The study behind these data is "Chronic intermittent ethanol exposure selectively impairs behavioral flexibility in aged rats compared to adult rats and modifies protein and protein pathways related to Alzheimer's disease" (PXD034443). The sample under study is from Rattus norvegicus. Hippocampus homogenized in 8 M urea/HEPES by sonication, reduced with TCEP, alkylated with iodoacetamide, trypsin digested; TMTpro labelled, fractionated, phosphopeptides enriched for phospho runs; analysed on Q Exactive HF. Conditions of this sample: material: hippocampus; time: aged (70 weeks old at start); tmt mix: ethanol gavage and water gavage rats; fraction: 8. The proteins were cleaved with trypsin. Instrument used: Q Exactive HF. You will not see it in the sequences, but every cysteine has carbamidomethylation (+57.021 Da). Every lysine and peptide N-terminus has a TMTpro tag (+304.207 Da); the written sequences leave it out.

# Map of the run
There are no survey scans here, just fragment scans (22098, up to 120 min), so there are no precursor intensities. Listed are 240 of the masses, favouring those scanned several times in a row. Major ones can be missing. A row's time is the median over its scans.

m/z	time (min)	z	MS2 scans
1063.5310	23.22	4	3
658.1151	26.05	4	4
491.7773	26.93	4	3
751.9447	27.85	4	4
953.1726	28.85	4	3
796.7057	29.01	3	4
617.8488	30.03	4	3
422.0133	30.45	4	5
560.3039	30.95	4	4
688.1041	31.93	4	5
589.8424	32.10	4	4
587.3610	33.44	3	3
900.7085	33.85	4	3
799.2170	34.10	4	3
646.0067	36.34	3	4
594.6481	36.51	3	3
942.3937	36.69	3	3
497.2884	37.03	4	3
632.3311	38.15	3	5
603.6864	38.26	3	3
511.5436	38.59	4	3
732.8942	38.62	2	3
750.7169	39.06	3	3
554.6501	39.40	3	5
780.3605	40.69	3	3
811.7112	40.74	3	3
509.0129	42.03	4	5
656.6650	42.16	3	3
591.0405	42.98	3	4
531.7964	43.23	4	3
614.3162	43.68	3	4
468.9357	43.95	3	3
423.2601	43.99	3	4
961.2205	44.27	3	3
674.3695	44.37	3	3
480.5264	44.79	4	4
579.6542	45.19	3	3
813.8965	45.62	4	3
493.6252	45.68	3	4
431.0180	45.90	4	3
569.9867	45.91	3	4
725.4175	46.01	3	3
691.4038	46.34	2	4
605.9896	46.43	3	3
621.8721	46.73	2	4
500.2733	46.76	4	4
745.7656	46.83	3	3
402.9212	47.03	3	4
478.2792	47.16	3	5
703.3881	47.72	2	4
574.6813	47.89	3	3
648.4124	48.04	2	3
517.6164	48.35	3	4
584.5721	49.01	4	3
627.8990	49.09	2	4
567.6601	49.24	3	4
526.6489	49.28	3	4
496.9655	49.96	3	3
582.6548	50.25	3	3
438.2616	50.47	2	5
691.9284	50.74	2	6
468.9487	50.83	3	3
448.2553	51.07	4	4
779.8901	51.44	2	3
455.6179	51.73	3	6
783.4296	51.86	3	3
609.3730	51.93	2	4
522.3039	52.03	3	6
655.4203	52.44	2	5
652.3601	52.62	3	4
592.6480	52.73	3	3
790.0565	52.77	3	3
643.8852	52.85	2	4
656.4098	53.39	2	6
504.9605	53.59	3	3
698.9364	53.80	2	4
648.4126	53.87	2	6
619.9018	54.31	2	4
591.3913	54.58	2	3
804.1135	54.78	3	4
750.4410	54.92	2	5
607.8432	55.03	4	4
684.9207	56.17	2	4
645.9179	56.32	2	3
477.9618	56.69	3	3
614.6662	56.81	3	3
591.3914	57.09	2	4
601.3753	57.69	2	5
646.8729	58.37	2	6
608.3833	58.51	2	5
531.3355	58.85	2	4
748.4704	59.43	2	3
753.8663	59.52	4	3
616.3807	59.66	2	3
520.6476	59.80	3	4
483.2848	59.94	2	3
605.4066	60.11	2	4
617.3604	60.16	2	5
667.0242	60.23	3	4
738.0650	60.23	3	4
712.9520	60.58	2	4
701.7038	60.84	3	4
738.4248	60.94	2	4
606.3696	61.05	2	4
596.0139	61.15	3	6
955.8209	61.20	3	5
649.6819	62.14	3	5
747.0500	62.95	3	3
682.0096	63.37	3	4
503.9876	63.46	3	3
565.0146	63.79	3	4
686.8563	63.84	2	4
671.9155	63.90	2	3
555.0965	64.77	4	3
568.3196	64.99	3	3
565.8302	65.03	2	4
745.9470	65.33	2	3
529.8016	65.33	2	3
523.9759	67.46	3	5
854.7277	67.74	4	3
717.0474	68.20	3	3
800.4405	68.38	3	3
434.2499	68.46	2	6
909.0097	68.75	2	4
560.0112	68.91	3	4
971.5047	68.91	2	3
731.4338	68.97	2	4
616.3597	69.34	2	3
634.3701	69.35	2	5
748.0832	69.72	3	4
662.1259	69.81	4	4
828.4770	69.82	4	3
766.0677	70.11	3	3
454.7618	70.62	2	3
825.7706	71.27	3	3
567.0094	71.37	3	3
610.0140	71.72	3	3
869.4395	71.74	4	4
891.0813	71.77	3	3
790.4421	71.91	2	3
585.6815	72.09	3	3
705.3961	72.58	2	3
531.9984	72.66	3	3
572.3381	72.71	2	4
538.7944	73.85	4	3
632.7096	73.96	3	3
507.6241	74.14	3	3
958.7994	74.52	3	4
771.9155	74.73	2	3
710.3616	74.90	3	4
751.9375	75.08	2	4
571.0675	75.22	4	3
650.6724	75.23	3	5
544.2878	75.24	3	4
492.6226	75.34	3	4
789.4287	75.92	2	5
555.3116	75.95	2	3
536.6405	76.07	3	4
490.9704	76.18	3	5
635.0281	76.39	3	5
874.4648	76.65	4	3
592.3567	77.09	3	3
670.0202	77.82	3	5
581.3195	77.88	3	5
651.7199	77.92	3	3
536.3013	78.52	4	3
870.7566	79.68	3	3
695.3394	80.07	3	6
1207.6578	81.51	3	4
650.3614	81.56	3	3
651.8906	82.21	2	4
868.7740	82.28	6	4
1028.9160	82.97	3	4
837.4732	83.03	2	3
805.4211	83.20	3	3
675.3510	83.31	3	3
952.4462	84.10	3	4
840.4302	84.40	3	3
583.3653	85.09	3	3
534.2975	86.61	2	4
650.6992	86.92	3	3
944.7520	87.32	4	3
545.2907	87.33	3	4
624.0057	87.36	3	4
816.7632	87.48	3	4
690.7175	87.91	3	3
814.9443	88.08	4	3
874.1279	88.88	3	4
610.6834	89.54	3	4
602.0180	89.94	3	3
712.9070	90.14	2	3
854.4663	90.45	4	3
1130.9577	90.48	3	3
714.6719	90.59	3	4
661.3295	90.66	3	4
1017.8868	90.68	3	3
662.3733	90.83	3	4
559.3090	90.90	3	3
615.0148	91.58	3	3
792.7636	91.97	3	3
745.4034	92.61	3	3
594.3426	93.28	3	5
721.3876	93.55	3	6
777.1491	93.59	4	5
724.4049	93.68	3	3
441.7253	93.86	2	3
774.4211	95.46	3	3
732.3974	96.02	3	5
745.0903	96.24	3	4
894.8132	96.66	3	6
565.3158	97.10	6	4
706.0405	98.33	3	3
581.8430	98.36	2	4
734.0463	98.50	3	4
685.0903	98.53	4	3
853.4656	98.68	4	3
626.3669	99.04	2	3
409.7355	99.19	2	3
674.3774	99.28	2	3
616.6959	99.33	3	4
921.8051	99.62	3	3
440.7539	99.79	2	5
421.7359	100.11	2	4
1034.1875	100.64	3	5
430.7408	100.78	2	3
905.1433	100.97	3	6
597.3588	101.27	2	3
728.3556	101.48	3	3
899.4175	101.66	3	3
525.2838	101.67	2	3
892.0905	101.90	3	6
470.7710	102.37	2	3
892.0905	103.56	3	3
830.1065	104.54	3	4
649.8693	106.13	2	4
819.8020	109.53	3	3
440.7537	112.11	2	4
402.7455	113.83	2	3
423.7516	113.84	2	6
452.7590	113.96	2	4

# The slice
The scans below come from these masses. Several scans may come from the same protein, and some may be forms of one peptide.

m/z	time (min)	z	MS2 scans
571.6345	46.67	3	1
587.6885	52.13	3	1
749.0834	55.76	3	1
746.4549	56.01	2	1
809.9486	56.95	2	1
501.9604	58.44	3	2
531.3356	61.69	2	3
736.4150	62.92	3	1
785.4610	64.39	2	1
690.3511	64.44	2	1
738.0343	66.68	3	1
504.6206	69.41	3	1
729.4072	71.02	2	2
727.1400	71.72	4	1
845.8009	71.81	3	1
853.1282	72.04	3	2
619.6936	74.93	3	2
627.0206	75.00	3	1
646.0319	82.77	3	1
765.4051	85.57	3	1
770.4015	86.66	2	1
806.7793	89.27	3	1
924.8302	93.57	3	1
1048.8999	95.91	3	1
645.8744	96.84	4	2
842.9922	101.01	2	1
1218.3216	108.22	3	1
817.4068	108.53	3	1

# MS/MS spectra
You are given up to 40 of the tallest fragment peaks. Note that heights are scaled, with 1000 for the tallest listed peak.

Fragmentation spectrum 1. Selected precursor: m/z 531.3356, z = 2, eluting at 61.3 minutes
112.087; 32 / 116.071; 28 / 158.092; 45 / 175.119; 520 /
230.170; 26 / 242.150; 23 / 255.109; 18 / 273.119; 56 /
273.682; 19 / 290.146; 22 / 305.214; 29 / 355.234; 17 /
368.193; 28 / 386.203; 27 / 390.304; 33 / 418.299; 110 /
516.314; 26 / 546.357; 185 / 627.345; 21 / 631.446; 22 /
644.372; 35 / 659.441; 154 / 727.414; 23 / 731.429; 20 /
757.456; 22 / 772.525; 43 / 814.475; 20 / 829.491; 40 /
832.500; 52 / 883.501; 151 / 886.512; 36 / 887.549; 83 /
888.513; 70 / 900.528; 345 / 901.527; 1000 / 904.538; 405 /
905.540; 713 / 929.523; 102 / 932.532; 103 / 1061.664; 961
Marked peaks: 175.119 is y1; 290.146 is y2; 516.314 is y4; 644.372 is y6; 418.299 is b1; 546.357 is b3; 659.441 is b4; 772.525 is b5; 887.549 is b6; 158.092 is y1-NH3; 273.119 is y2-NH3; 386.203 is y3-NH3; 627.345 is y6-NH3; 390.304 is a1; 631.446 is a4; 1061.664 is parent; 242.150 is int AGL; 355.234 is int AGLL; 112.087 is immonium R-NH3; 305.214 is whole tag
Call: IAGLLDR (almost certain, 99%)

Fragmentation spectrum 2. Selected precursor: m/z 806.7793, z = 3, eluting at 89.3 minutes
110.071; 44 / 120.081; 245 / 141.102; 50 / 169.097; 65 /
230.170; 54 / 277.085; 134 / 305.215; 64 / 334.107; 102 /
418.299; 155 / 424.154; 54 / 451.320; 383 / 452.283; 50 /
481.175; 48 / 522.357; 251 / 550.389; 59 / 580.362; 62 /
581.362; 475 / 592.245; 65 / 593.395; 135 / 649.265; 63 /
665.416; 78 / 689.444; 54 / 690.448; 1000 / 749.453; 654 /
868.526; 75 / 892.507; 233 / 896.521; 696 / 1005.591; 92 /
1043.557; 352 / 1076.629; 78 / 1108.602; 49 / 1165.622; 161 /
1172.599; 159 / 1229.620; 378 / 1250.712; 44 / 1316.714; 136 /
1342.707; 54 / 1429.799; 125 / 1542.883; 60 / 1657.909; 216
Marked peaks: 451.320 is y1; 522.357 is y2; 593.395 is y3; 690.448 is y4; 892.507 is y6; 1005.591 is y7; 1076.629 is y8; 418.299 is b1; 581.362 is b2; 749.453 is b4; 896.521 is b5; 1043.557 is b6; 1172.599 is b7; 1229.620 is b8; 1342.707 is b9; 1108.602 is b7-CH4SO; 1165.622 is b8-CH4SO; 868.526 is a5; 141.102 is int PA-CO; 169.097 is int PA; 277.085 is int M[Oxidation]E; 334.107 is int M[Oxidation]EG; 424.154 is int FM[Oxidation]E; 481.175 is int FM[Oxidation]EG; 592.245 is int PAFM[Oxidation]E; 649.265 is int PAFM[Oxidation]EG; 120.081 is immonium F; 305.215 is whole tag
Call: LYPAFM[Oxidation]EGIALSDPAAK (almost certain, 99%)

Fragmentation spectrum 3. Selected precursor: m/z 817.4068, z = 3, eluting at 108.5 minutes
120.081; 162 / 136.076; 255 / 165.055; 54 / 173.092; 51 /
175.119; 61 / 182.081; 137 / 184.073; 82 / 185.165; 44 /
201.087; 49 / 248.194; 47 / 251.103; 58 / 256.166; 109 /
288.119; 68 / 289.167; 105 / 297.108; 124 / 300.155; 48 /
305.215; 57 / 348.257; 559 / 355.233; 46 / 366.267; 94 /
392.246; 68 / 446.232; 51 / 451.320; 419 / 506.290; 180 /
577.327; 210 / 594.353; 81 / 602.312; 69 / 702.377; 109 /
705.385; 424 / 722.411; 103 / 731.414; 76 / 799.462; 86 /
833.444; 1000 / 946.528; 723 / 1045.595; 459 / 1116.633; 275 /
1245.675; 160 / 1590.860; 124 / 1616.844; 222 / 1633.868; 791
Marked peaks: 182.081 is y1; 297.108 is y2; 392.246 is b1; 506.290 is b2; 577.327 is b3; 705.385 is b4; 833.444 is b5; 946.528 is b6; 1045.595 is b7; 1116.633 is b8; 1245.675 is b9; 173.092 is int TA; 201.087 is int AE; 251.103 is int SY; 288.119 is int TAD; 300.155 is int VAE; 136.076 is immonium Y; 305.215 is whole tag
Call: SNAQQIVAEMLSYLETADY (almost certain, 99%)

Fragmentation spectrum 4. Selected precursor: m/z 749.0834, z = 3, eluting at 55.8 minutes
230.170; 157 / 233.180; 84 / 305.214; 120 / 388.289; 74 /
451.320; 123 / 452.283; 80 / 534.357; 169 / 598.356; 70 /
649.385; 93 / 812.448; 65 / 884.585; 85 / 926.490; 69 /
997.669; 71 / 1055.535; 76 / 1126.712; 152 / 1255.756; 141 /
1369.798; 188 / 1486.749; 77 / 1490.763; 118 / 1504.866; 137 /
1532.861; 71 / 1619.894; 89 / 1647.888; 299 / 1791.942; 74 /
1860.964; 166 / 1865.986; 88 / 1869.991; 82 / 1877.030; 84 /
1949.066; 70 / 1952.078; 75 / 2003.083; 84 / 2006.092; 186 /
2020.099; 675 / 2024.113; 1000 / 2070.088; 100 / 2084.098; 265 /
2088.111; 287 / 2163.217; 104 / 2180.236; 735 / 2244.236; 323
Marked peaks: 451.320 is y1; 598.356 is y2; 452.283 is b1; 884.585 is b2; 997.669 is b3; 1126.712 is b4; 1255.756 is b5; 1369.798 is b6; 1532.861 is b7; 1647.888 is b8; 534.357 is y2-CH4SO; 649.385 is y3-CH4SO; 812.448 is y4-CH4SO; 926.490 is y5-CH4SO; 1055.535 is y6-CH4SO; 1504.866 is a7; 1619.894 is a8; 305.214 is whole tag
Call: FKLEENYDM[Oxidation]K (almost certain, 99%)

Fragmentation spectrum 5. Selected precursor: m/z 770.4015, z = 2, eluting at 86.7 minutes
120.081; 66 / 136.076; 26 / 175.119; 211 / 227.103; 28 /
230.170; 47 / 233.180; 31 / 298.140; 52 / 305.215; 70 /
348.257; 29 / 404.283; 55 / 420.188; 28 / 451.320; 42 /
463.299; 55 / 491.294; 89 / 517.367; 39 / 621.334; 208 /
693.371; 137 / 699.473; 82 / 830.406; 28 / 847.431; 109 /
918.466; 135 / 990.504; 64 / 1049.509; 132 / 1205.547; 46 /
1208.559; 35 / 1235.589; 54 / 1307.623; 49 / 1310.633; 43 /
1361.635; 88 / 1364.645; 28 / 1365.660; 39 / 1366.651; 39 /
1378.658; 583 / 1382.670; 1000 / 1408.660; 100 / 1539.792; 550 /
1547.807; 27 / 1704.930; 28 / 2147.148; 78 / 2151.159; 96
Marked peaks: 175.119 is y1; 621.334 is y5; 847.431 is y7; 918.466 is y8; 1049.509 is y9; 491.294 is b1; 693.371 is b3; 990.504 is b6; 420.188 is y3-NH3; 830.406 is y7-NH3; 463.299 is a1; 1539.792 is parent; 298.140 is int APE; 120.081 is immonium F; 305.215 is whole tag
Call: WMAPEALFDR (almost certain, 99%)

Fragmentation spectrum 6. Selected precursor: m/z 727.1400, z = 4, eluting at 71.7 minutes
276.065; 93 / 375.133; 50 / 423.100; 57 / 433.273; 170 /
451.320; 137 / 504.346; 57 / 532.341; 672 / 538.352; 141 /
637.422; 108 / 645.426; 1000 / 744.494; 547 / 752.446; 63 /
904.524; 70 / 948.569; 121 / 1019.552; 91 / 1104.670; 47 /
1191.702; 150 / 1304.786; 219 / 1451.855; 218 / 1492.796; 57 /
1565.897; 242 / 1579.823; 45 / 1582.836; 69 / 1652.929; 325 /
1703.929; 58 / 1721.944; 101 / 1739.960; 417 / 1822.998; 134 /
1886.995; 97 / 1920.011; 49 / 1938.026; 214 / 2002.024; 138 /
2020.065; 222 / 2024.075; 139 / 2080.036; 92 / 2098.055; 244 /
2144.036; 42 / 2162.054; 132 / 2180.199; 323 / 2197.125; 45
Marked peaks: 451.320 is y1; 538.352 is y2; 637.422 is y3; 752.446 is y4; 948.569 is y6; 1104.670 is y7; 1191.702 is y8; 1304.786 is y9; 1451.855 is y10; 1565.897 is y11; 1652.929 is y12; 1739.960 is y13; 1886.995 is y14; 2002.024 is y15; 2162.054 is y16; 433.273 is b2; 532.341 is b3; 645.426 is b4; 744.494 is b5; 904.524 is b6; 1019.552 is b7; 1721.944 is y13-H2O; 1822.998 is y14-CH4SO; 1938.026 is y15-CH4SO; 2098.055 is y16-CH4SO; 2144.036 is y16-H2O; 2197.125 is y17-CH4SO; 504.346 is a3; 276.065 is int CD; 375.133 is int VCD; 423.100 is int CDM[Oxidation]
Call: GAVLVCDM[Oxidation]SSNFLSRPVDVSK (almost certain, 99%)

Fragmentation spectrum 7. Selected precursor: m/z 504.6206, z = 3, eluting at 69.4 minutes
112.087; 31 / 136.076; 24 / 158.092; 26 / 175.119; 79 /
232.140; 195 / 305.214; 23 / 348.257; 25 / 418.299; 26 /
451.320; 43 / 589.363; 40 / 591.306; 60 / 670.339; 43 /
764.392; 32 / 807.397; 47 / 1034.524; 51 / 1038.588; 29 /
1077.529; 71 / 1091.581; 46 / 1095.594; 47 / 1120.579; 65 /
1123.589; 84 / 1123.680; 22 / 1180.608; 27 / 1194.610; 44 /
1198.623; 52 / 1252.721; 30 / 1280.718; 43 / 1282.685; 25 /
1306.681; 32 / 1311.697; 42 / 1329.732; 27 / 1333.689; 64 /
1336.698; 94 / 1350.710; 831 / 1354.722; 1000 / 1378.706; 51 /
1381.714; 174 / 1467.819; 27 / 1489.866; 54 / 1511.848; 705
Marked peaks: 175.119 is y1; 232.140 is y2; 418.299 is b1; 589.363 is b3; 1280.718 is b9; 158.092 is y1-NH3; 807.397 is y7-NH3; 1077.529 is y10-NH3; 1252.721 is a9; 1511.848 is parent; 112.087 is immonium R-NH3; 305.214 is whole tag
Call: LNGVTLNLEGR + a sodium ion in place of a proton (+21.982 Da) (site open) (about even, 40%)

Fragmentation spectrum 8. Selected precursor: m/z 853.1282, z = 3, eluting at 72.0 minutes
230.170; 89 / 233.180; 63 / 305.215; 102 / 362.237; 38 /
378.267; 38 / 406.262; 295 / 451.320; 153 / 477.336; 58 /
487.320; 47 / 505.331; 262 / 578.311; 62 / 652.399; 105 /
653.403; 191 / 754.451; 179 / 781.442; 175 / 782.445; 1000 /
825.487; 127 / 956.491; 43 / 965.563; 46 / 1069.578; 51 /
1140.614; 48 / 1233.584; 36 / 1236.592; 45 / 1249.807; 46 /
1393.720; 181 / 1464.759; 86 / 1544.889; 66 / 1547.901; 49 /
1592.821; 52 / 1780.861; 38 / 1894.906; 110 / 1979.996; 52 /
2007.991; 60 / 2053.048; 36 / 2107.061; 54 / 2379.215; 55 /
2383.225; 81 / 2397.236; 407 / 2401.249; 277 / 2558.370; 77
Marked peaks: 451.320 is y1; 1393.720 is y9; 1464.759 is y10; 1592.821 is y11; 2053.048 is y15; 406.262 is b1; 505.331 is b2; 652.399 is b3; 781.442 is b4; 965.563 is b6; 1780.861 is b13; 1894.906 is b14; 2007.991 is b15; 2107.061 is b16; 487.320 is b2-H2O; 378.267 is a1; 477.336 is a2; 1979.996 is a15; 305.215 is whole tag
Call: TVFEALQAPACHENLVK with a sodium ion in place of a proton (+21.982 Da) (unlocalised) (highly likely, 90%)

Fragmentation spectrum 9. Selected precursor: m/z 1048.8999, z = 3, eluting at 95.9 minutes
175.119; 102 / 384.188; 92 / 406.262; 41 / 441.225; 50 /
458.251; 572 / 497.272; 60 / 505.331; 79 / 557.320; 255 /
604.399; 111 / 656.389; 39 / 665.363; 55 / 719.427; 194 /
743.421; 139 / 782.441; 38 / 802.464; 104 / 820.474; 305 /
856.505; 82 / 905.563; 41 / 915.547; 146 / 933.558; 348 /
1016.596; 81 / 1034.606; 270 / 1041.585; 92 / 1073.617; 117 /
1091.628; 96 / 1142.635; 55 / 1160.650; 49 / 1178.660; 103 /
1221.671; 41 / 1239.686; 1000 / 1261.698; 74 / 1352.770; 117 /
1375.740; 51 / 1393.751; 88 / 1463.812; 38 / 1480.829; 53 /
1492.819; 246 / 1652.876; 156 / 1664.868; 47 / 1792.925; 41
Marked peaks: 175.119 is y1; 458.251 is y3; 557.320 is y4; 656.389 is y5; 743.421 is y6; 856.505 is y7; 1041.585 is y9; 1142.635 is y10; 1239.686 is y11; 1352.770 is y12; 1480.829 is y13; 1652.876 is y15; 406.262 is b1; 505.331 is b2; 604.399 is b3; 719.427 is b4; 820.474 is b5; 933.558 is b6; 1034.606 is b7; 1091.628 is b8; 1178.660 is b9; 1393.751 is b11; 1492.819 is b12; 1664.868 is b14; 1792.925 is b15; 441.225 is y3-NH3; 1221.671 is y11-H2O; 1463.812 is y13-NH3; 802.464 is b5-H2O; 915.547 is b6-H2O; 1016.596 is b7-H2O; 1073.617 is b8-H2O; 1160.650 is b9-H2O; 1261.698 is b10-H2O; 1375.740 is b11-H2O; 905.563 is a6; 384.188 is int PTGQ; 497.272 is int PTGQL
Call: TVVN[Deamidated]TITGSTNVGDQLPTGQLSVVPWR (almost certain, 99%)

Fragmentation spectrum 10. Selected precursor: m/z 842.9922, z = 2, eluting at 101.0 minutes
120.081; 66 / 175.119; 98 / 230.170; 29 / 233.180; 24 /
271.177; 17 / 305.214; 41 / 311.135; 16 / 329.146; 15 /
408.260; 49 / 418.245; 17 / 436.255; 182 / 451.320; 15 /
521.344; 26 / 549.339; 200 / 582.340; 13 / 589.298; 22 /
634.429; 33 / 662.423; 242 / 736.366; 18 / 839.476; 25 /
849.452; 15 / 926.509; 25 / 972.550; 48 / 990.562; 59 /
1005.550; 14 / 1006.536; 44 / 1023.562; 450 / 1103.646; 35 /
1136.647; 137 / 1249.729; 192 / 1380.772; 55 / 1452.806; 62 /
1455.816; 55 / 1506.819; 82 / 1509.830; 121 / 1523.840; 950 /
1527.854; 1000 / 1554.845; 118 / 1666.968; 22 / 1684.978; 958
Marked peaks: 175.119 is y1; 582.340 is y4; 839.476 is y7; 926.509 is y8; 1023.562 is y9; 1136.647 is y10; 1249.729 is y11; 436.255 is b1; 549.339 is b2; 662.423 is b3; 990.562 is b7; 1103.646 is b8; 271.177 is y2-NH3; 418.245 is y3-NH3; 1005.550 is y9-H2O; 1006.536 is y9-NH3; 972.550 is b7-H2O; 408.260 is a1; 521.344 is a2; 634.429 is a3; 1684.978 is parent; 329.146 is int PSGS; 589.298 is int PSGSLF; 120.081 is immonium F; 305.214 is whole tag
Call: MLLPSGSLFFLR (almost certain, 99%)

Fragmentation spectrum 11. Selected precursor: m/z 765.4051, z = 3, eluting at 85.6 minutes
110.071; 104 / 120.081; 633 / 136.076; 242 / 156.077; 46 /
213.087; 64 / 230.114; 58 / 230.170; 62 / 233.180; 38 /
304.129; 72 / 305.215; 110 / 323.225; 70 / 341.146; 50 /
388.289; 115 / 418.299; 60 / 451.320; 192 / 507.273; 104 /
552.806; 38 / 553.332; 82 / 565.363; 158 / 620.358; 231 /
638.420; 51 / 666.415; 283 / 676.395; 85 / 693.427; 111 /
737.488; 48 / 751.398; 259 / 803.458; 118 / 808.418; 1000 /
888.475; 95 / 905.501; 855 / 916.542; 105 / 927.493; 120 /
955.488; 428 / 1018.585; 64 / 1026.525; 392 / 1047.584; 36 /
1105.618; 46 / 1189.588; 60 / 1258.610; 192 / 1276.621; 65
Marked peaks: 451.320 is y1; 565.363 is y2; 693.427 is y3; 905.501 is y5; 1018.585 is y6; 1105.618 is y7; 507.273 is b2; 620.358 is b3; 751.398 is b4; 808.418 is b5; 955.488 is b6; 1026.525 is b7; 1189.588 is b8; 1276.621 is b9; 676.395 is y3-NH3; 888.475 is y5-NH3; 1258.610 is b9-H2O; 927.493 is a6; 213.087 is int PD; 341.146 is int PDQ; 120.081 is immonium F; 136.076 is immonium Y; 305.215 is whole tag
Call: SDLMGFAYSLPDQNK (almost certain, 99%)

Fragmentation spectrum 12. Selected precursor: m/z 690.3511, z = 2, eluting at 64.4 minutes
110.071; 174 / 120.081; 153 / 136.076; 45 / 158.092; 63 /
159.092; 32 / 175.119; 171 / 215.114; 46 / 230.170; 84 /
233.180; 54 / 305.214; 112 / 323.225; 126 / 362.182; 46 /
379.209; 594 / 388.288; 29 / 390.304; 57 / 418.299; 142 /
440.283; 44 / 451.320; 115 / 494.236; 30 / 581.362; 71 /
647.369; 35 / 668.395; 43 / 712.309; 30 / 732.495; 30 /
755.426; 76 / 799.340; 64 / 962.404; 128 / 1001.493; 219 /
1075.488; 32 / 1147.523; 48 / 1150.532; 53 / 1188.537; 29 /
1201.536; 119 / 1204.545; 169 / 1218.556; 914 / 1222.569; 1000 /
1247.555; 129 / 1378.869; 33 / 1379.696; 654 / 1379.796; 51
Marked peaks: 175.119 is y1; 379.209 is y3; 494.236 is y4; 712.309 is y6; 799.340 is y7; 962.404 is y8; 418.299 is b1; 581.362 is b2; 668.395 is b3; 755.426 is b4; 1001.493 is b6; 158.092 is y1-NH3; 215.114 is y2-NH3; 362.182 is y3-NH3; 390.304 is a1; 1379.696 is parent; 120.081 is immonium F; 136.076 is immonium Y; 305.214 is whole tag
Call: LYSSMDFGR (almost certain, 99%)

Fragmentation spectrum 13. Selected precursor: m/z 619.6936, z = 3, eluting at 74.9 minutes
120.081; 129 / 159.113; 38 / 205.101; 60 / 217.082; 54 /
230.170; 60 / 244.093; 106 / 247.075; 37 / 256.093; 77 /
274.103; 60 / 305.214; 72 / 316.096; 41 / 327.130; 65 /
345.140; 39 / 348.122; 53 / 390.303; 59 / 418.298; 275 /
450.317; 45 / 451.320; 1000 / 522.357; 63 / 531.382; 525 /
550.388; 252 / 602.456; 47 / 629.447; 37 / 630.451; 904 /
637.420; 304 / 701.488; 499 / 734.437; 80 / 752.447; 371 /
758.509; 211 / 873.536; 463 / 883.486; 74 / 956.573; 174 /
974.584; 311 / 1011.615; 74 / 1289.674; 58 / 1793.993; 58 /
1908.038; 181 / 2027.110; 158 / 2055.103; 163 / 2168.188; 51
Marked peaks: 451.320 is y1; 550.388 is y2; 637.420 is y3; 752.447 is y4; 883.486 is y5; 418.298 is b1; 531.382 is b2; 630.451 is b3; 701.488 is b4; 758.509 is b5; 873.536 is b6; 974.584 is b7; 734.437 is y4-H2O; 956.573 is b7-H2O; 1289.674 is b10-H2O; 390.303 is a1; 602.456 is a3; 217.082 is int DT; 244.093 is int AGD; 247.075 is int MD; 256.093 is int GDT-H2O; 274.103 is int GDT; 345.140 is int AGDT; 348.122 is int DTM; 305.214 is whole tag
Call: ILVAGDTMDSVK (almost certain, 99%)

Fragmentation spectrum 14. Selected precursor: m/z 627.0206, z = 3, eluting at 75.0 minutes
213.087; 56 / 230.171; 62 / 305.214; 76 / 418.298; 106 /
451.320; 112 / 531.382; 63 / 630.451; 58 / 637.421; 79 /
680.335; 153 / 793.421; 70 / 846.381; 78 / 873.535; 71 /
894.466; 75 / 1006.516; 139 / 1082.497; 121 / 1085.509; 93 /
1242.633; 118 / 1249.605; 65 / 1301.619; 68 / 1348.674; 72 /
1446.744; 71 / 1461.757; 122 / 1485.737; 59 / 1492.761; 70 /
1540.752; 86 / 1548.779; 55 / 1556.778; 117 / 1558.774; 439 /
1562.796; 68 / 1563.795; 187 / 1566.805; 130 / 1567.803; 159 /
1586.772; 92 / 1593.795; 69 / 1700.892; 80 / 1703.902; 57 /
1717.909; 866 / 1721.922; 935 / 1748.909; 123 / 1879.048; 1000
Against scan 13, this peptide measures about 21.98 Da heavier. The peaks in common include that scan's b1, b2, b3, b6, y1 and y3.
Marked peaks: 451.320 is y1; 637.421 is y3; 1006.516 is y6; 1249.605 is y9; 1348.674 is y10; 1461.757 is y11; 418.298 is b1; 531.382 is b2; 630.451 is b3; 873.535 is b6; 1242.633 is b9; 1879.048 is parent; 305.214 is whole tag
Call: ILVAGDTMDSVK with a sodium ion in place of a proton (+21.982 Da); the site is not settled (highly likely, 90%)

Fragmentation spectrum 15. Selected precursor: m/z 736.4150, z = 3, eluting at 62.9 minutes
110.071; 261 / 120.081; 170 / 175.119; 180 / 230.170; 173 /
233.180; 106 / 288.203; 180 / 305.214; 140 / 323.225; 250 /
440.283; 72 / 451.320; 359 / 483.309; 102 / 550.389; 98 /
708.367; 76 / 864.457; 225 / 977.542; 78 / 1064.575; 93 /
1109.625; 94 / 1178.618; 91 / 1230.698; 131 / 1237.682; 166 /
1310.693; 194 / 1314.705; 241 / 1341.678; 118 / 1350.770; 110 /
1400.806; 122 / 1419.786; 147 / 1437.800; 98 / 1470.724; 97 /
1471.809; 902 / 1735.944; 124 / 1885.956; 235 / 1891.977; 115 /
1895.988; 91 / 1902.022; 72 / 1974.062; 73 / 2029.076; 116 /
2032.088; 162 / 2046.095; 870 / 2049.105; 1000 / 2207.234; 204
Marked peaks: 175.119 is y1; 288.203 is y2; 708.367 is y6; 864.457 is y8; 977.542 is y9; 1064.575 is y10; 1178.618 is y11; 1341.678 is y12; 1470.724 is y13; 1230.698 is b5; 1400.806 is b7; 1902.022 is b12-H2O; 2207.234 is parent; 120.081 is immonium F; 305.214 is whole tag
Call: KEYNSIGVSGFEIR (almost certain, 99%)

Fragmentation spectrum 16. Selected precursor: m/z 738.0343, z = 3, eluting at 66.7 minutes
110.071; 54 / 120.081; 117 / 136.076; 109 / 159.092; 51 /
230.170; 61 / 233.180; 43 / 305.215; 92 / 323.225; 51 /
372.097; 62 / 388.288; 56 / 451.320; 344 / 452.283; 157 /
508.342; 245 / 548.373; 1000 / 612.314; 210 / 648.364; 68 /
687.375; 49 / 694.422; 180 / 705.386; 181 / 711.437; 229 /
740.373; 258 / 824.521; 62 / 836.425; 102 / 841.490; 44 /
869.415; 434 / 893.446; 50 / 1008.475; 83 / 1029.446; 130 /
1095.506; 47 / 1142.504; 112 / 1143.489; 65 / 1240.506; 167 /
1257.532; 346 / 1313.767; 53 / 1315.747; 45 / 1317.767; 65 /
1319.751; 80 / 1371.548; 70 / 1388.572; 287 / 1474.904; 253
Marked peaks: 451.320 is y1; 548.373 is y2; 711.437 is y3; 824.521 is y4; 452.283 is b1; 612.314 is b2; 740.373 is b3; 869.415 is b4; 1029.446 is b5; 1143.489 is b6; 1257.532 is b7; 1388.572 is b8; 1240.506 is b7-NH3; 1371.548 is b8-NH3; 120.081 is immonium F; 136.076 is immonium Y; 305.215 is whole tag
Call: FCQECNNMLYPK (almost certain, 99%)

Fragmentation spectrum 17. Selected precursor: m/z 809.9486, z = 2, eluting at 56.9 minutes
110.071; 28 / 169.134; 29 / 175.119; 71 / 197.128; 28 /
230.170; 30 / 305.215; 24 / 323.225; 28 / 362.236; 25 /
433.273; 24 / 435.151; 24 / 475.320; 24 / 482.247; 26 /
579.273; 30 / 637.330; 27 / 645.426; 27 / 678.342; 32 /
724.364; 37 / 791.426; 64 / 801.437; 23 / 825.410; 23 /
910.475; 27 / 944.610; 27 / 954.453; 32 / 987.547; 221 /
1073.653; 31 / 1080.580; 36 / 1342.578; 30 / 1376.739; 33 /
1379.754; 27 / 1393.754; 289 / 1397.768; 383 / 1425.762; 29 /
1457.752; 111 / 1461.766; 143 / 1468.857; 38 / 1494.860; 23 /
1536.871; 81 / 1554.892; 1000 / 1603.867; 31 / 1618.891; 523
Marked peaks: 175.119 is y1; 362.236 is b1; 475.320 is b2; 645.426 is b4; 944.610 is b7; 1073.653 is b8; 482.247 is y4-CH4SO; 910.475 is y8-CH4SO; 1080.580 is y10-CH4SO; 801.437 is parent-NH3++; 1618.891 is parent; 110.071 is immonium H; 305.215 is whole tag
Call: GLGISVLEM[Oxidation]SHR (highly likely, 90%)
Another precursor seems to contribute: QM[Oxidation]GSTEGESDVPVLVTSESR, 3+, precursor 810.07. Ions: 579.273 is y5; 637.330 is b3; 678.342 is y6; 724.364 is b4; 791.426 is y7; 825.410 is b5; 954.453 is b6; 987.547 is y9; 1342.578 is b10

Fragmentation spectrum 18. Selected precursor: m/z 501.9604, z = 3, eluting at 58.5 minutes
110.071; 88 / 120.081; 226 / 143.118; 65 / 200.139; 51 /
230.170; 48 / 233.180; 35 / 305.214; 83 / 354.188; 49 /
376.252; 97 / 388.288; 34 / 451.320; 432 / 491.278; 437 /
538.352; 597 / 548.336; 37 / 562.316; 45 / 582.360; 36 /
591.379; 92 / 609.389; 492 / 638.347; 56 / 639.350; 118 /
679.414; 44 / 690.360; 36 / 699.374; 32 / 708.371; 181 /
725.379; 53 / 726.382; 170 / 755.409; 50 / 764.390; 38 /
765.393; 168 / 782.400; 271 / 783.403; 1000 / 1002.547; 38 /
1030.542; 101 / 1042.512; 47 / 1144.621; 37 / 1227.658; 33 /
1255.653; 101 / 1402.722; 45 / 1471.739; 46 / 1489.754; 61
Marked peaks: 451.320 is y1; 538.352 is y2; 609.389 is y3; 376.252 is b1; 491.278 is b2; 638.347 is b3; 725.379 is b4; 782.400 is b5; 591.379 is y3-H2O; 764.390 is b5-H2O; 120.081 is immonium F; 305.214 is whole tag
Call: ADFSGIASK (almost certain, 99%)

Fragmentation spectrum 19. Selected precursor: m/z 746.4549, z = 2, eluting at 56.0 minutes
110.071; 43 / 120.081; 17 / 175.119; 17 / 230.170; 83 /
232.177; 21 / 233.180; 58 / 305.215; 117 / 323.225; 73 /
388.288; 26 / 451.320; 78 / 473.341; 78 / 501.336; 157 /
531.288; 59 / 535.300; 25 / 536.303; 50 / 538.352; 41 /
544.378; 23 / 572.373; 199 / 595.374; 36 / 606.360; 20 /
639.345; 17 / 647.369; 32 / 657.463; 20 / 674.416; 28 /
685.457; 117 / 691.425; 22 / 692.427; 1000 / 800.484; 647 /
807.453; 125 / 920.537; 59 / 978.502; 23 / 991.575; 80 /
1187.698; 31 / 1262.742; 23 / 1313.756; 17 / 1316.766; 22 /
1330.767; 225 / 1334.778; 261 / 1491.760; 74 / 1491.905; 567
Marked peaks: 451.320 is y1; 538.352 is y2; 595.374 is y3; 692.427 is y4; 807.453 is y5; 920.537 is y6; 991.575 is y7; 501.336 is b2; 572.373 is b3; 685.457 is b4; 800.484 is b5; 674.416 is y4-H2O; 473.341 is a2; 544.378 is a3; 657.463 is a4; 1491.905 is parent; 305.215 is whole tag
Call: PVALDPGSK (almost certain, 99%)

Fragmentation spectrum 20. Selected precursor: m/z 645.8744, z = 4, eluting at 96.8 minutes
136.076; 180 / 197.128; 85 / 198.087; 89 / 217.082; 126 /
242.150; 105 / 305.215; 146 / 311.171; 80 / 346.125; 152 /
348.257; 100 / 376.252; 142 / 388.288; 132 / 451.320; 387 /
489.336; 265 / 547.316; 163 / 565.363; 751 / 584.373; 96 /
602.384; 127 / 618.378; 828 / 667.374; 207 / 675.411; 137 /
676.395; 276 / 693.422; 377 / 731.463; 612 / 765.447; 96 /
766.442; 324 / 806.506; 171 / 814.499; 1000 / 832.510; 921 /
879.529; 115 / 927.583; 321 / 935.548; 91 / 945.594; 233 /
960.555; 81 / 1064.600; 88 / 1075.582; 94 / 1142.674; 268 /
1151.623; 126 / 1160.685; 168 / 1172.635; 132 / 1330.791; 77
Marked peaks: 451.320 is y1; 565.363 is y2; 693.422 is y3; 806.506 is y4; 935.548 is y5; 1064.600 is y6; 1151.623 is y7; 376.252 is b1; 489.336 is b2; 618.378 is b3; 731.463 is b4; 832.510 is b5; 945.594 is b6; 1160.685 is b8; 1330.791 is b10; 675.411 is y3-H2O; 676.395 is y3-NH3; 814.499 is b5-H2O; 927.583 is b6-H2O; 1142.674 is b8-H2O; 348.257 is a1; 217.082 is int SE; 242.150 is int LQ; 346.125 is int SEE; 305.215 is whole tag
Call: AIELTLQSLGVSEELQNK (almost certain, 99%)

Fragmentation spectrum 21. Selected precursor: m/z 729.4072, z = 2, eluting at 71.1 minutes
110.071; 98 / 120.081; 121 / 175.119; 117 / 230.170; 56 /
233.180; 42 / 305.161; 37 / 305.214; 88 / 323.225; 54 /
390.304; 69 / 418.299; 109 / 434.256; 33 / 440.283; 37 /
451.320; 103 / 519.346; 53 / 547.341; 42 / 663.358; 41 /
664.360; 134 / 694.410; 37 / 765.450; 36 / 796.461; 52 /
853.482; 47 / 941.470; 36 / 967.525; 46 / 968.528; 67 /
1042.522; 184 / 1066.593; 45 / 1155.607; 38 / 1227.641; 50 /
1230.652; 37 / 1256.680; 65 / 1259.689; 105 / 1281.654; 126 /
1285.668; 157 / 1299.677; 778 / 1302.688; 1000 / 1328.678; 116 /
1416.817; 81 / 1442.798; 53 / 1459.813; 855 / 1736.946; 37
Marked peaks: 175.119 is y1; 663.358 is y6; 418.299 is b1; 519.346 is b2; 305.161 is y2-NH3; 390.304 is a1; 120.081 is immonium F; 305.214 is whole tag
Call: ITFEGNVAFR (highly likely, 90%)

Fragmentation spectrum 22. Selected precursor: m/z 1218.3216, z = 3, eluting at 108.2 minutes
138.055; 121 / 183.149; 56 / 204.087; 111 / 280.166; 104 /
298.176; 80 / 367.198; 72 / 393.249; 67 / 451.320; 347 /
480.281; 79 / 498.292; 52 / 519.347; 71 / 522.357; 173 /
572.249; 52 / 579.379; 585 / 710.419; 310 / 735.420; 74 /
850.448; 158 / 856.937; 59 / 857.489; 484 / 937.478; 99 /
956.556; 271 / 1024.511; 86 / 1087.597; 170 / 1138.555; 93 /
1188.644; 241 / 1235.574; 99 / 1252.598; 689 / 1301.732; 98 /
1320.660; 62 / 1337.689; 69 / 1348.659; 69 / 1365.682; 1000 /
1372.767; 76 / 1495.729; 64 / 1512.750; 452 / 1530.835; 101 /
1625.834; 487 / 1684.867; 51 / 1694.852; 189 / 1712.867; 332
Marked peaks: 451.320 is y1; 522.357 is y2; 579.379 is y3; 710.419 is y4; 857.489 is y5; 956.556 is y6; 1087.597 is y7; 1188.644 is y8; 1301.732 is y9; 1372.767 is y10; 1530.835 is y12; 519.347 is b2; 735.420 is b4; 850.448 is b5; 937.478 is b6; 1024.511 is b7; 1138.555 is b8; 1252.598 is b9; 1365.682 is b10; 1512.750 is b11; 1625.834 is b12; 1712.867 is b13; 1235.574 is b9-NH3; 1348.659 is b10-NH3; 1495.729 is b11-NH3; 1694.852 is b13-H2O; 1337.689 is a10; 1684.867 is a13; 280.166 is int LSP-H2O; 298.176 is int LSP; 498.292 is int PISIS
Call: TLSEDSSNNIFLSPISISAALTMVFMGAK (almost certain, 99%)

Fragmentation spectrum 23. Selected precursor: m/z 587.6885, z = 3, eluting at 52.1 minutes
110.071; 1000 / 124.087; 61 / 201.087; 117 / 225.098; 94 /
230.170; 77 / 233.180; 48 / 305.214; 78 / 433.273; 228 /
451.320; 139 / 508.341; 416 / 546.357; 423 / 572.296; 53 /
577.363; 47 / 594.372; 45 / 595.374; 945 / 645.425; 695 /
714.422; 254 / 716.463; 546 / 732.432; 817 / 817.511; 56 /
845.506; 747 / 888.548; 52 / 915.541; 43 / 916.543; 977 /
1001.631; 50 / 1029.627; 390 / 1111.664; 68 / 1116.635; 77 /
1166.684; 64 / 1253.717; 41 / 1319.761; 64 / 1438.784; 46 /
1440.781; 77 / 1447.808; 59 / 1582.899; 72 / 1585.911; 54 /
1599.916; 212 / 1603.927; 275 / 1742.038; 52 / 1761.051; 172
Marked peaks: 451.320 is y1; 508.341 is y2; 595.374 is y3; 732.432 is y4; 1116.635 is y8; 433.273 is b1; 546.357 is b2; 645.425 is b3; 716.463 is b4; 845.506 is b5; 916.543 is b6; 1029.627 is b7; 1166.684 is b8; 1253.717 is b9; 577.363 is y3-H2O; 714.422 is y4-H2O; 817.511 is a5; 888.548 is a6; 1001.631 is a7; 1761.051 is parent; 201.087 is int AE; 225.098 is int HS; 110.071 is immonium H; 305.214 is whole tag
Call: QLVAEAIHSGK (almost certain, 99%)

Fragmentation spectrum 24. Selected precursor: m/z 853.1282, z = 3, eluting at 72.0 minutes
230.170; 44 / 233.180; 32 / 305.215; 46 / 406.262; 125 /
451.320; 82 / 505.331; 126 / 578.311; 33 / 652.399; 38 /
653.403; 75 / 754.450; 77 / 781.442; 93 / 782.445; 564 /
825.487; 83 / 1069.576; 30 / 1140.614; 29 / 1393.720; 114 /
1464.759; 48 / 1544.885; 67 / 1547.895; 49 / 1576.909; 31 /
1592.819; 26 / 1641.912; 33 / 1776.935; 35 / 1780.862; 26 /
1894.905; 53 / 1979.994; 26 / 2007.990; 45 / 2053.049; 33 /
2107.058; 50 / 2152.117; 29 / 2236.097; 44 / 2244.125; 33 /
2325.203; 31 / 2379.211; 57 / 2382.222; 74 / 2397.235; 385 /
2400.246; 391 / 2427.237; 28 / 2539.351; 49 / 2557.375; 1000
Same precursor as scan 8 and at about the same time. Shared peaks include that scan's b14, b15, b16, y1, y9, y10, y11 and y15.
Marked peaks: 451.320 is y1; 1393.720 is y9; 1464.759 is y10; 1592.819 is y11; 1776.935 is y13; 2053.049 is y15; 2152.117 is y16; 406.262 is b1; 505.331 is b2; 652.399 is b3; 781.442 is b4; 1780.862 is b13; 1894.905 is b14; 2007.990 is b15; 2107.058 is b16; 1979.994 is a15; 2557.375 is parent; 305.215 is whole tag
Call: TVFEALQAPACHENLVK with a sodium ion in place of a proton (+21.982 Da); the site is not settled (highly likely, 90%)

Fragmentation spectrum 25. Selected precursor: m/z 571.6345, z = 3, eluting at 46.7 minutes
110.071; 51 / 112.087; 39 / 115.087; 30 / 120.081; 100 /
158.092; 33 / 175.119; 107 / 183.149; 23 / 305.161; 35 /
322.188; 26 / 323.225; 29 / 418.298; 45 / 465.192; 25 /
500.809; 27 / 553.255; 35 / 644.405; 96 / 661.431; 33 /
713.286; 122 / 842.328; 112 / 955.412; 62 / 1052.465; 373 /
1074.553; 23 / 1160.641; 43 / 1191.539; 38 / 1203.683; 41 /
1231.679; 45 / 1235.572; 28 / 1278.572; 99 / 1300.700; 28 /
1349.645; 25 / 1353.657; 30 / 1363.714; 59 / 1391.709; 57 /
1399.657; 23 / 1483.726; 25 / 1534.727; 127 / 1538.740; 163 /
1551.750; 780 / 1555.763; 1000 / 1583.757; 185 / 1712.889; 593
Marked peaks: 175.119 is y1; 322.188 is y2; 553.255 is y4; 713.286 is y5; 842.328 is y6; 955.412 is y7; 1052.465 is y8; 418.298 is b1; 661.431 is b3; 500.809 is b6++; 1160.641 is b7; 1231.679 is b8; 1391.709 is b9; 158.092 is y1-NH3; 305.161 is y2-NH3; 465.192 is y3-NH3; 1191.539 is y9-NH3; 1278.572 is y10-NH3; 644.405 is b3-NH3; 1203.683 is a8; 1363.714 is a9; 1712.889 is parent; 112.087 is immonium R-NH3; 120.081 is immonium F
Call: LSRPLECACFR (almost certain, 99%)

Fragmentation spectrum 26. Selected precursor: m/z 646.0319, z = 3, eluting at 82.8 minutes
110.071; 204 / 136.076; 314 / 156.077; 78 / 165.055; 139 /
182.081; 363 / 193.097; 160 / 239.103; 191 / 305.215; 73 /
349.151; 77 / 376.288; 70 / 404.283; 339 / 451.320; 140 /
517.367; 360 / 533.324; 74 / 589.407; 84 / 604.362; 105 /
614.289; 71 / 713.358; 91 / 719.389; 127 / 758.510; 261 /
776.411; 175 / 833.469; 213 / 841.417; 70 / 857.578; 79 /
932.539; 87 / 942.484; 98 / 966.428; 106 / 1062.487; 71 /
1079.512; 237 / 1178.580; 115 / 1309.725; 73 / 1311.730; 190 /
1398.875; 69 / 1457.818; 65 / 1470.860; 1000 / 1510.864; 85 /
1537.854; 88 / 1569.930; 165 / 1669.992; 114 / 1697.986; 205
Marked peaks: 182.081 is y1; 239.103 is y2; 966.428 is y8; 1079.512 is y9; 1178.580 is y10; 404.283 is b1; 517.367 is b2; 758.510 is b4; 857.578 is b5; 1470.860 is b10; 1569.930 is b11; 1697.986 is b12; 349.151 is y3-H2O; 1062.487 is y9-NH3; 376.288 is a1; 1669.992 is a12; 136.076 is immonium Y; 305.215 is whole tag
Call: VIQIVINRDDVQGY (almost certain, 99%)

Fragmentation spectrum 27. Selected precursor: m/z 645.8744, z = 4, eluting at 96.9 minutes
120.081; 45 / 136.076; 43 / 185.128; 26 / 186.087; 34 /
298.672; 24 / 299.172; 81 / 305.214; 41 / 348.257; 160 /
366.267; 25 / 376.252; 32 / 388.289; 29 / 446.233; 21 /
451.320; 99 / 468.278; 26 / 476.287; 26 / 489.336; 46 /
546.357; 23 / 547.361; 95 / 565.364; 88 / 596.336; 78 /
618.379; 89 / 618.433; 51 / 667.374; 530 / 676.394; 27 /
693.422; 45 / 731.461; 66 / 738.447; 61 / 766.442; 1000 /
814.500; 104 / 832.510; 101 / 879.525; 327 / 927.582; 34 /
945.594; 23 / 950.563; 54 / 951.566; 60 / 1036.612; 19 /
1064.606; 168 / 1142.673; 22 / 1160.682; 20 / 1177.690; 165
The same precursor as scan 20 and at about the same time. Recurring here: that scan's b3, b4, b5, b6, b8, y1, y2 and y3.
Marked peaks: 451.320 is y1; 565.364 is y2; 693.422 is y3; 468.278 is y5++; 376.252 is b1; 489.336 is b2; 618.379 is b3; 731.461 is b4; 832.510 is b5; 945.594 is b6; 1160.682 is b8; 676.394 is y3-NH3; 814.500 is b5-H2O; 927.582 is b6-H2O; 1142.673 is b8-H2O; 348.257 is a1; 305.214 is whole tag
Call: AIELTLQSLGVSEELQNK (almost certain, 99%)

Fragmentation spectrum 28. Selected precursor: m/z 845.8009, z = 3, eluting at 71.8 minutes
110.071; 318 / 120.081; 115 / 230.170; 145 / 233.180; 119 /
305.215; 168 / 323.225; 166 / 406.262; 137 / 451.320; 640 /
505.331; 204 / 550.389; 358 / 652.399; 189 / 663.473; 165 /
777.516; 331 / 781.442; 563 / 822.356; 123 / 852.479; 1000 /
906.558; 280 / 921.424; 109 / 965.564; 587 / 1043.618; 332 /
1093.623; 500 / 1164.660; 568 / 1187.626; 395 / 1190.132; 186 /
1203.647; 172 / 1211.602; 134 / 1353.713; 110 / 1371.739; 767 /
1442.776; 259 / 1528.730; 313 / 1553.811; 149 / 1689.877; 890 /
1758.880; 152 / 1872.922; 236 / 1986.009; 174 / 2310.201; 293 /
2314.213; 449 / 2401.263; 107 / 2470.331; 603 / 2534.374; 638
Against scan 8, the neutral mass is about 21.98 Da lighter. The peaks in common include that scan's b1, b2, b3, b4, b6 and y1. Moved by the same mass: scan 8's b13 to 1758.880, b14 to 1872.922, b15 to 1986.009, y9 to 1371.739, y10 to 1442.776.
Marked peaks: 451.320 is y1; 550.389 is y2; 663.473 is y3; 777.516 is y4; 906.558 is y5; 1043.618 is y6; 1203.647 is y7; 1371.739 is y9; 1442.776 is y10; 406.262 is b1; 505.331 is b2; 652.399 is b3; 781.442 is b4; 852.479 is b5; 965.564 is b6; 1093.623 is b7; 1164.660 is b8; 1758.880 is b13; 1872.922 is b14; 1986.009 is b15; 1553.811 is y11-NH3; 110.071 is immonium H; 120.081 is immonium F; 305.215 is whole tag
Call: TVFEALQAPACHENLVK (almost certain, 99%)

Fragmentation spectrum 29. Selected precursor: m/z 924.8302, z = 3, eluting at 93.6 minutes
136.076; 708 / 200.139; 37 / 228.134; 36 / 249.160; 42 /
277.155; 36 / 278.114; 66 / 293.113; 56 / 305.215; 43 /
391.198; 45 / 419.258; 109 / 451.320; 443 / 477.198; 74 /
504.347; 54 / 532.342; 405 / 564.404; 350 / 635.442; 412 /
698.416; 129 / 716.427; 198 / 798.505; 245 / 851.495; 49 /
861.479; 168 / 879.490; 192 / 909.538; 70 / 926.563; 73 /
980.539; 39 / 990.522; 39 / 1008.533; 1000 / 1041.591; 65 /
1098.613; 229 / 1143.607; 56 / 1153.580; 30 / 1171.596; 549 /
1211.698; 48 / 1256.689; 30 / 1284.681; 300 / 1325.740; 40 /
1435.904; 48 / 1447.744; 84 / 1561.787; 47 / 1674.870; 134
Marked peaks: 451.320 is y1; 564.404 is y2; 635.442 is y3; 798.505 is y4; 926.563 is y5; 1041.591 is y6; 1098.613 is y7; 1211.698 is y8; 1325.740 is y9; 419.258 is b1; 532.342 is b2; 716.427 is b4; 879.490 is b5; 1008.533 is b6; 1171.596 is b7; 1284.681 is b8; 1447.744 is b9; 1561.787 is b10; 1674.870 is b11; 909.538 is y5-NH3; 698.416 is b4-H2O; 861.479 is b5-H2O; 990.522 is b6-H2O; 1153.580 is b7-H2O; 504.347 is a2; 851.495 is a5; 980.539 is a6; 1143.607 is a7; 1256.689 is a8; 200.139 is int NL-CO; 228.134 is int NL; 249.160 is int YL-CO; 277.155 is int YL; 278.114 is int YN; 293.113 is int YE; 391.198 is int LYN; 477.198 is int PSYE; 136.076 is immonium Y; 305.215 is whole tag
Call: NLPSYEYLYNLGDQYALK (almost certain, 99%)

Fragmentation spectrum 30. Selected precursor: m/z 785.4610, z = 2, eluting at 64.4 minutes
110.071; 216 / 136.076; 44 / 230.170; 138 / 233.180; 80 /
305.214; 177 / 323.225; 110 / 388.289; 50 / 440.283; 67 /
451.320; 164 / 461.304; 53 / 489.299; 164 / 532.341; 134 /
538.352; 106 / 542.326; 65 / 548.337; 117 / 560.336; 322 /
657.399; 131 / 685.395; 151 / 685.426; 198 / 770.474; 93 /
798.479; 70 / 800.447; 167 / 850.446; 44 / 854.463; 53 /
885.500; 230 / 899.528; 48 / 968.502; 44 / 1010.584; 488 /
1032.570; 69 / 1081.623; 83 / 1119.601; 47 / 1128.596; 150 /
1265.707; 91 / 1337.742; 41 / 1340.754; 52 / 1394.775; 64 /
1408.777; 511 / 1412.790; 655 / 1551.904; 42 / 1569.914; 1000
Marked peaks: 451.320 is y1; 538.352 is y2; 685.426 is y3; 800.447 is y4; 1010.584 is y6; 1081.623 is y7; 489.299 is b2; 560.336 is b3; 770.474 is b5; 885.500 is b6; 1032.570 is b7; 1119.601 is b8; 542.326 is b3-H2O; 461.304 is a2; 532.341 is a3; 1569.914 is parent; 305.214 is whole tag
Call: PSAPIDFSK (almost certain, 99%)

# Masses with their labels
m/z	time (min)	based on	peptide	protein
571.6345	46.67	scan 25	LSRPLECACFR	Rraga
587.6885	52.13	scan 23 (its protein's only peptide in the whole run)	QLVAEAIHSGK	Slc4a1ap (rests on one peptide)
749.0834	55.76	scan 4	FKLEENYDM[Oxidation]K	Serpinb6a
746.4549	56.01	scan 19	PVALDPGSK	Rpn1
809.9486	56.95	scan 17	GLGISVLEM[Oxidation]SHR	Psat1
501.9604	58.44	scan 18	ADFSGIASK	Serpinb6a
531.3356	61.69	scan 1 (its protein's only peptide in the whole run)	IAGLLDR	Scrn2 (rests on one peptide)
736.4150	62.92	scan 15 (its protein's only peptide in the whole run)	KEYNSIGVSGFEIR	Slitrk4 (rests on one peptide)
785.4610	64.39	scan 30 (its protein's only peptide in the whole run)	PSAPIDFSK	Mesd (rests on one peptide)
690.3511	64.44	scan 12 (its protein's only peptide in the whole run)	LYSSMDFGR	Sorcs3 (rests on one peptide)
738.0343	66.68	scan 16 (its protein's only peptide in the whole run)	FCQECNNMLYPK	Polr2i (rests on one peptide)
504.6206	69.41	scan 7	LNGVTLNLEGR with a sodium ion in place of a proton (+21.982 Da); the site is not settled (only a guess)	Cntnap1, if the peptide is right
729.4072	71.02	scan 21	ITFEGNVAFR	Cntnap1
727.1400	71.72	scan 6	GAVLVCDM[Oxidation]SSNFLSRPVDVSK	Psat1
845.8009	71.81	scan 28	TVFEALQAPACHENLVK	Ap2a2
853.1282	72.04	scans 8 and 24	TVFEALQAPACHENLVK with a sodium ion in place of a proton (+21.982 Da) (unlocalised)	Ap2a2
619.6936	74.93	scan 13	ILVAGDTMDSVK	Ap2a2
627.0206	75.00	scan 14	ILVAGDTMDSVK with a sodium ion in place of a proton (+21.982 Da) (unlocalised)	Ap2a2
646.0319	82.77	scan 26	VIQIVINRDDVQGY	Ap2a2
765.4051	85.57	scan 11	SDLMGFAYSLPDQNK	Robo2
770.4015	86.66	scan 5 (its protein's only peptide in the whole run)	WMAPEALFDR	Fgfr2 (or a close relative) (rests on one peptide)
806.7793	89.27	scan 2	LYPAFM[Oxidation]EGIALSDPAAK	Abr
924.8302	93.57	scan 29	NLPSYEYLYNLGDQYALK	Rpn1
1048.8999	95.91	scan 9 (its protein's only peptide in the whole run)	TVVN[Deamidated]TITGSTNVGDQLPTGQLSVVPWR	Ap3m2 (rests on one peptide)
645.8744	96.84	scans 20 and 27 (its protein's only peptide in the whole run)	AIELTLQSLGVSEELQNK	Mertk (rests on one peptide)
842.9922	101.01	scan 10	MLLPSGSLFFLR	Robo2
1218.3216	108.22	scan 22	TLSEDSSNNIFLSPISISAALTMVFMGAK	Serpinb6a
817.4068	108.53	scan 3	SNAQQIVAEMLSYLETADY	Ap2a2

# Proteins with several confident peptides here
- Scans 3, 8, 13, 14, 24, 26 and 28: 4 peptides of AP-2 complex subunit alpha-2 (Ap2a2, P18484). These scans cover residues 154-165, 399-417, 464-477 and 481-497 of its 938 residues.
- Scans 4, 18 and 22: 3 peptides of Serpin B6 (Serpinb6a, A0ABK0LM84). These scans cover residues 82-110, 340-349 and 366-374 of its 443 residues.
- Scans 6 and 17: 2 peptides of Phosphoserine aminotransferase (Psat1, A0A0G2KAC0). These scans cover residues 34-45 and 170-190 of its 370 residues.
- Scans 10 and 11: 2 peptides of Roundabout guidance receptor 2 (Robo2, A0ABK0LCL0). These scans cover residues 83-94 and 1055-1069 of its 1554 residues.
- Scans 19 and 29: 2 peptides of Dolichyl-diphosphooligosaccharide--protein glycosyltransferase subunit 1 (Rpn1, P07153). These scans cover residues 116-124 and 333-350 of its 605 residues.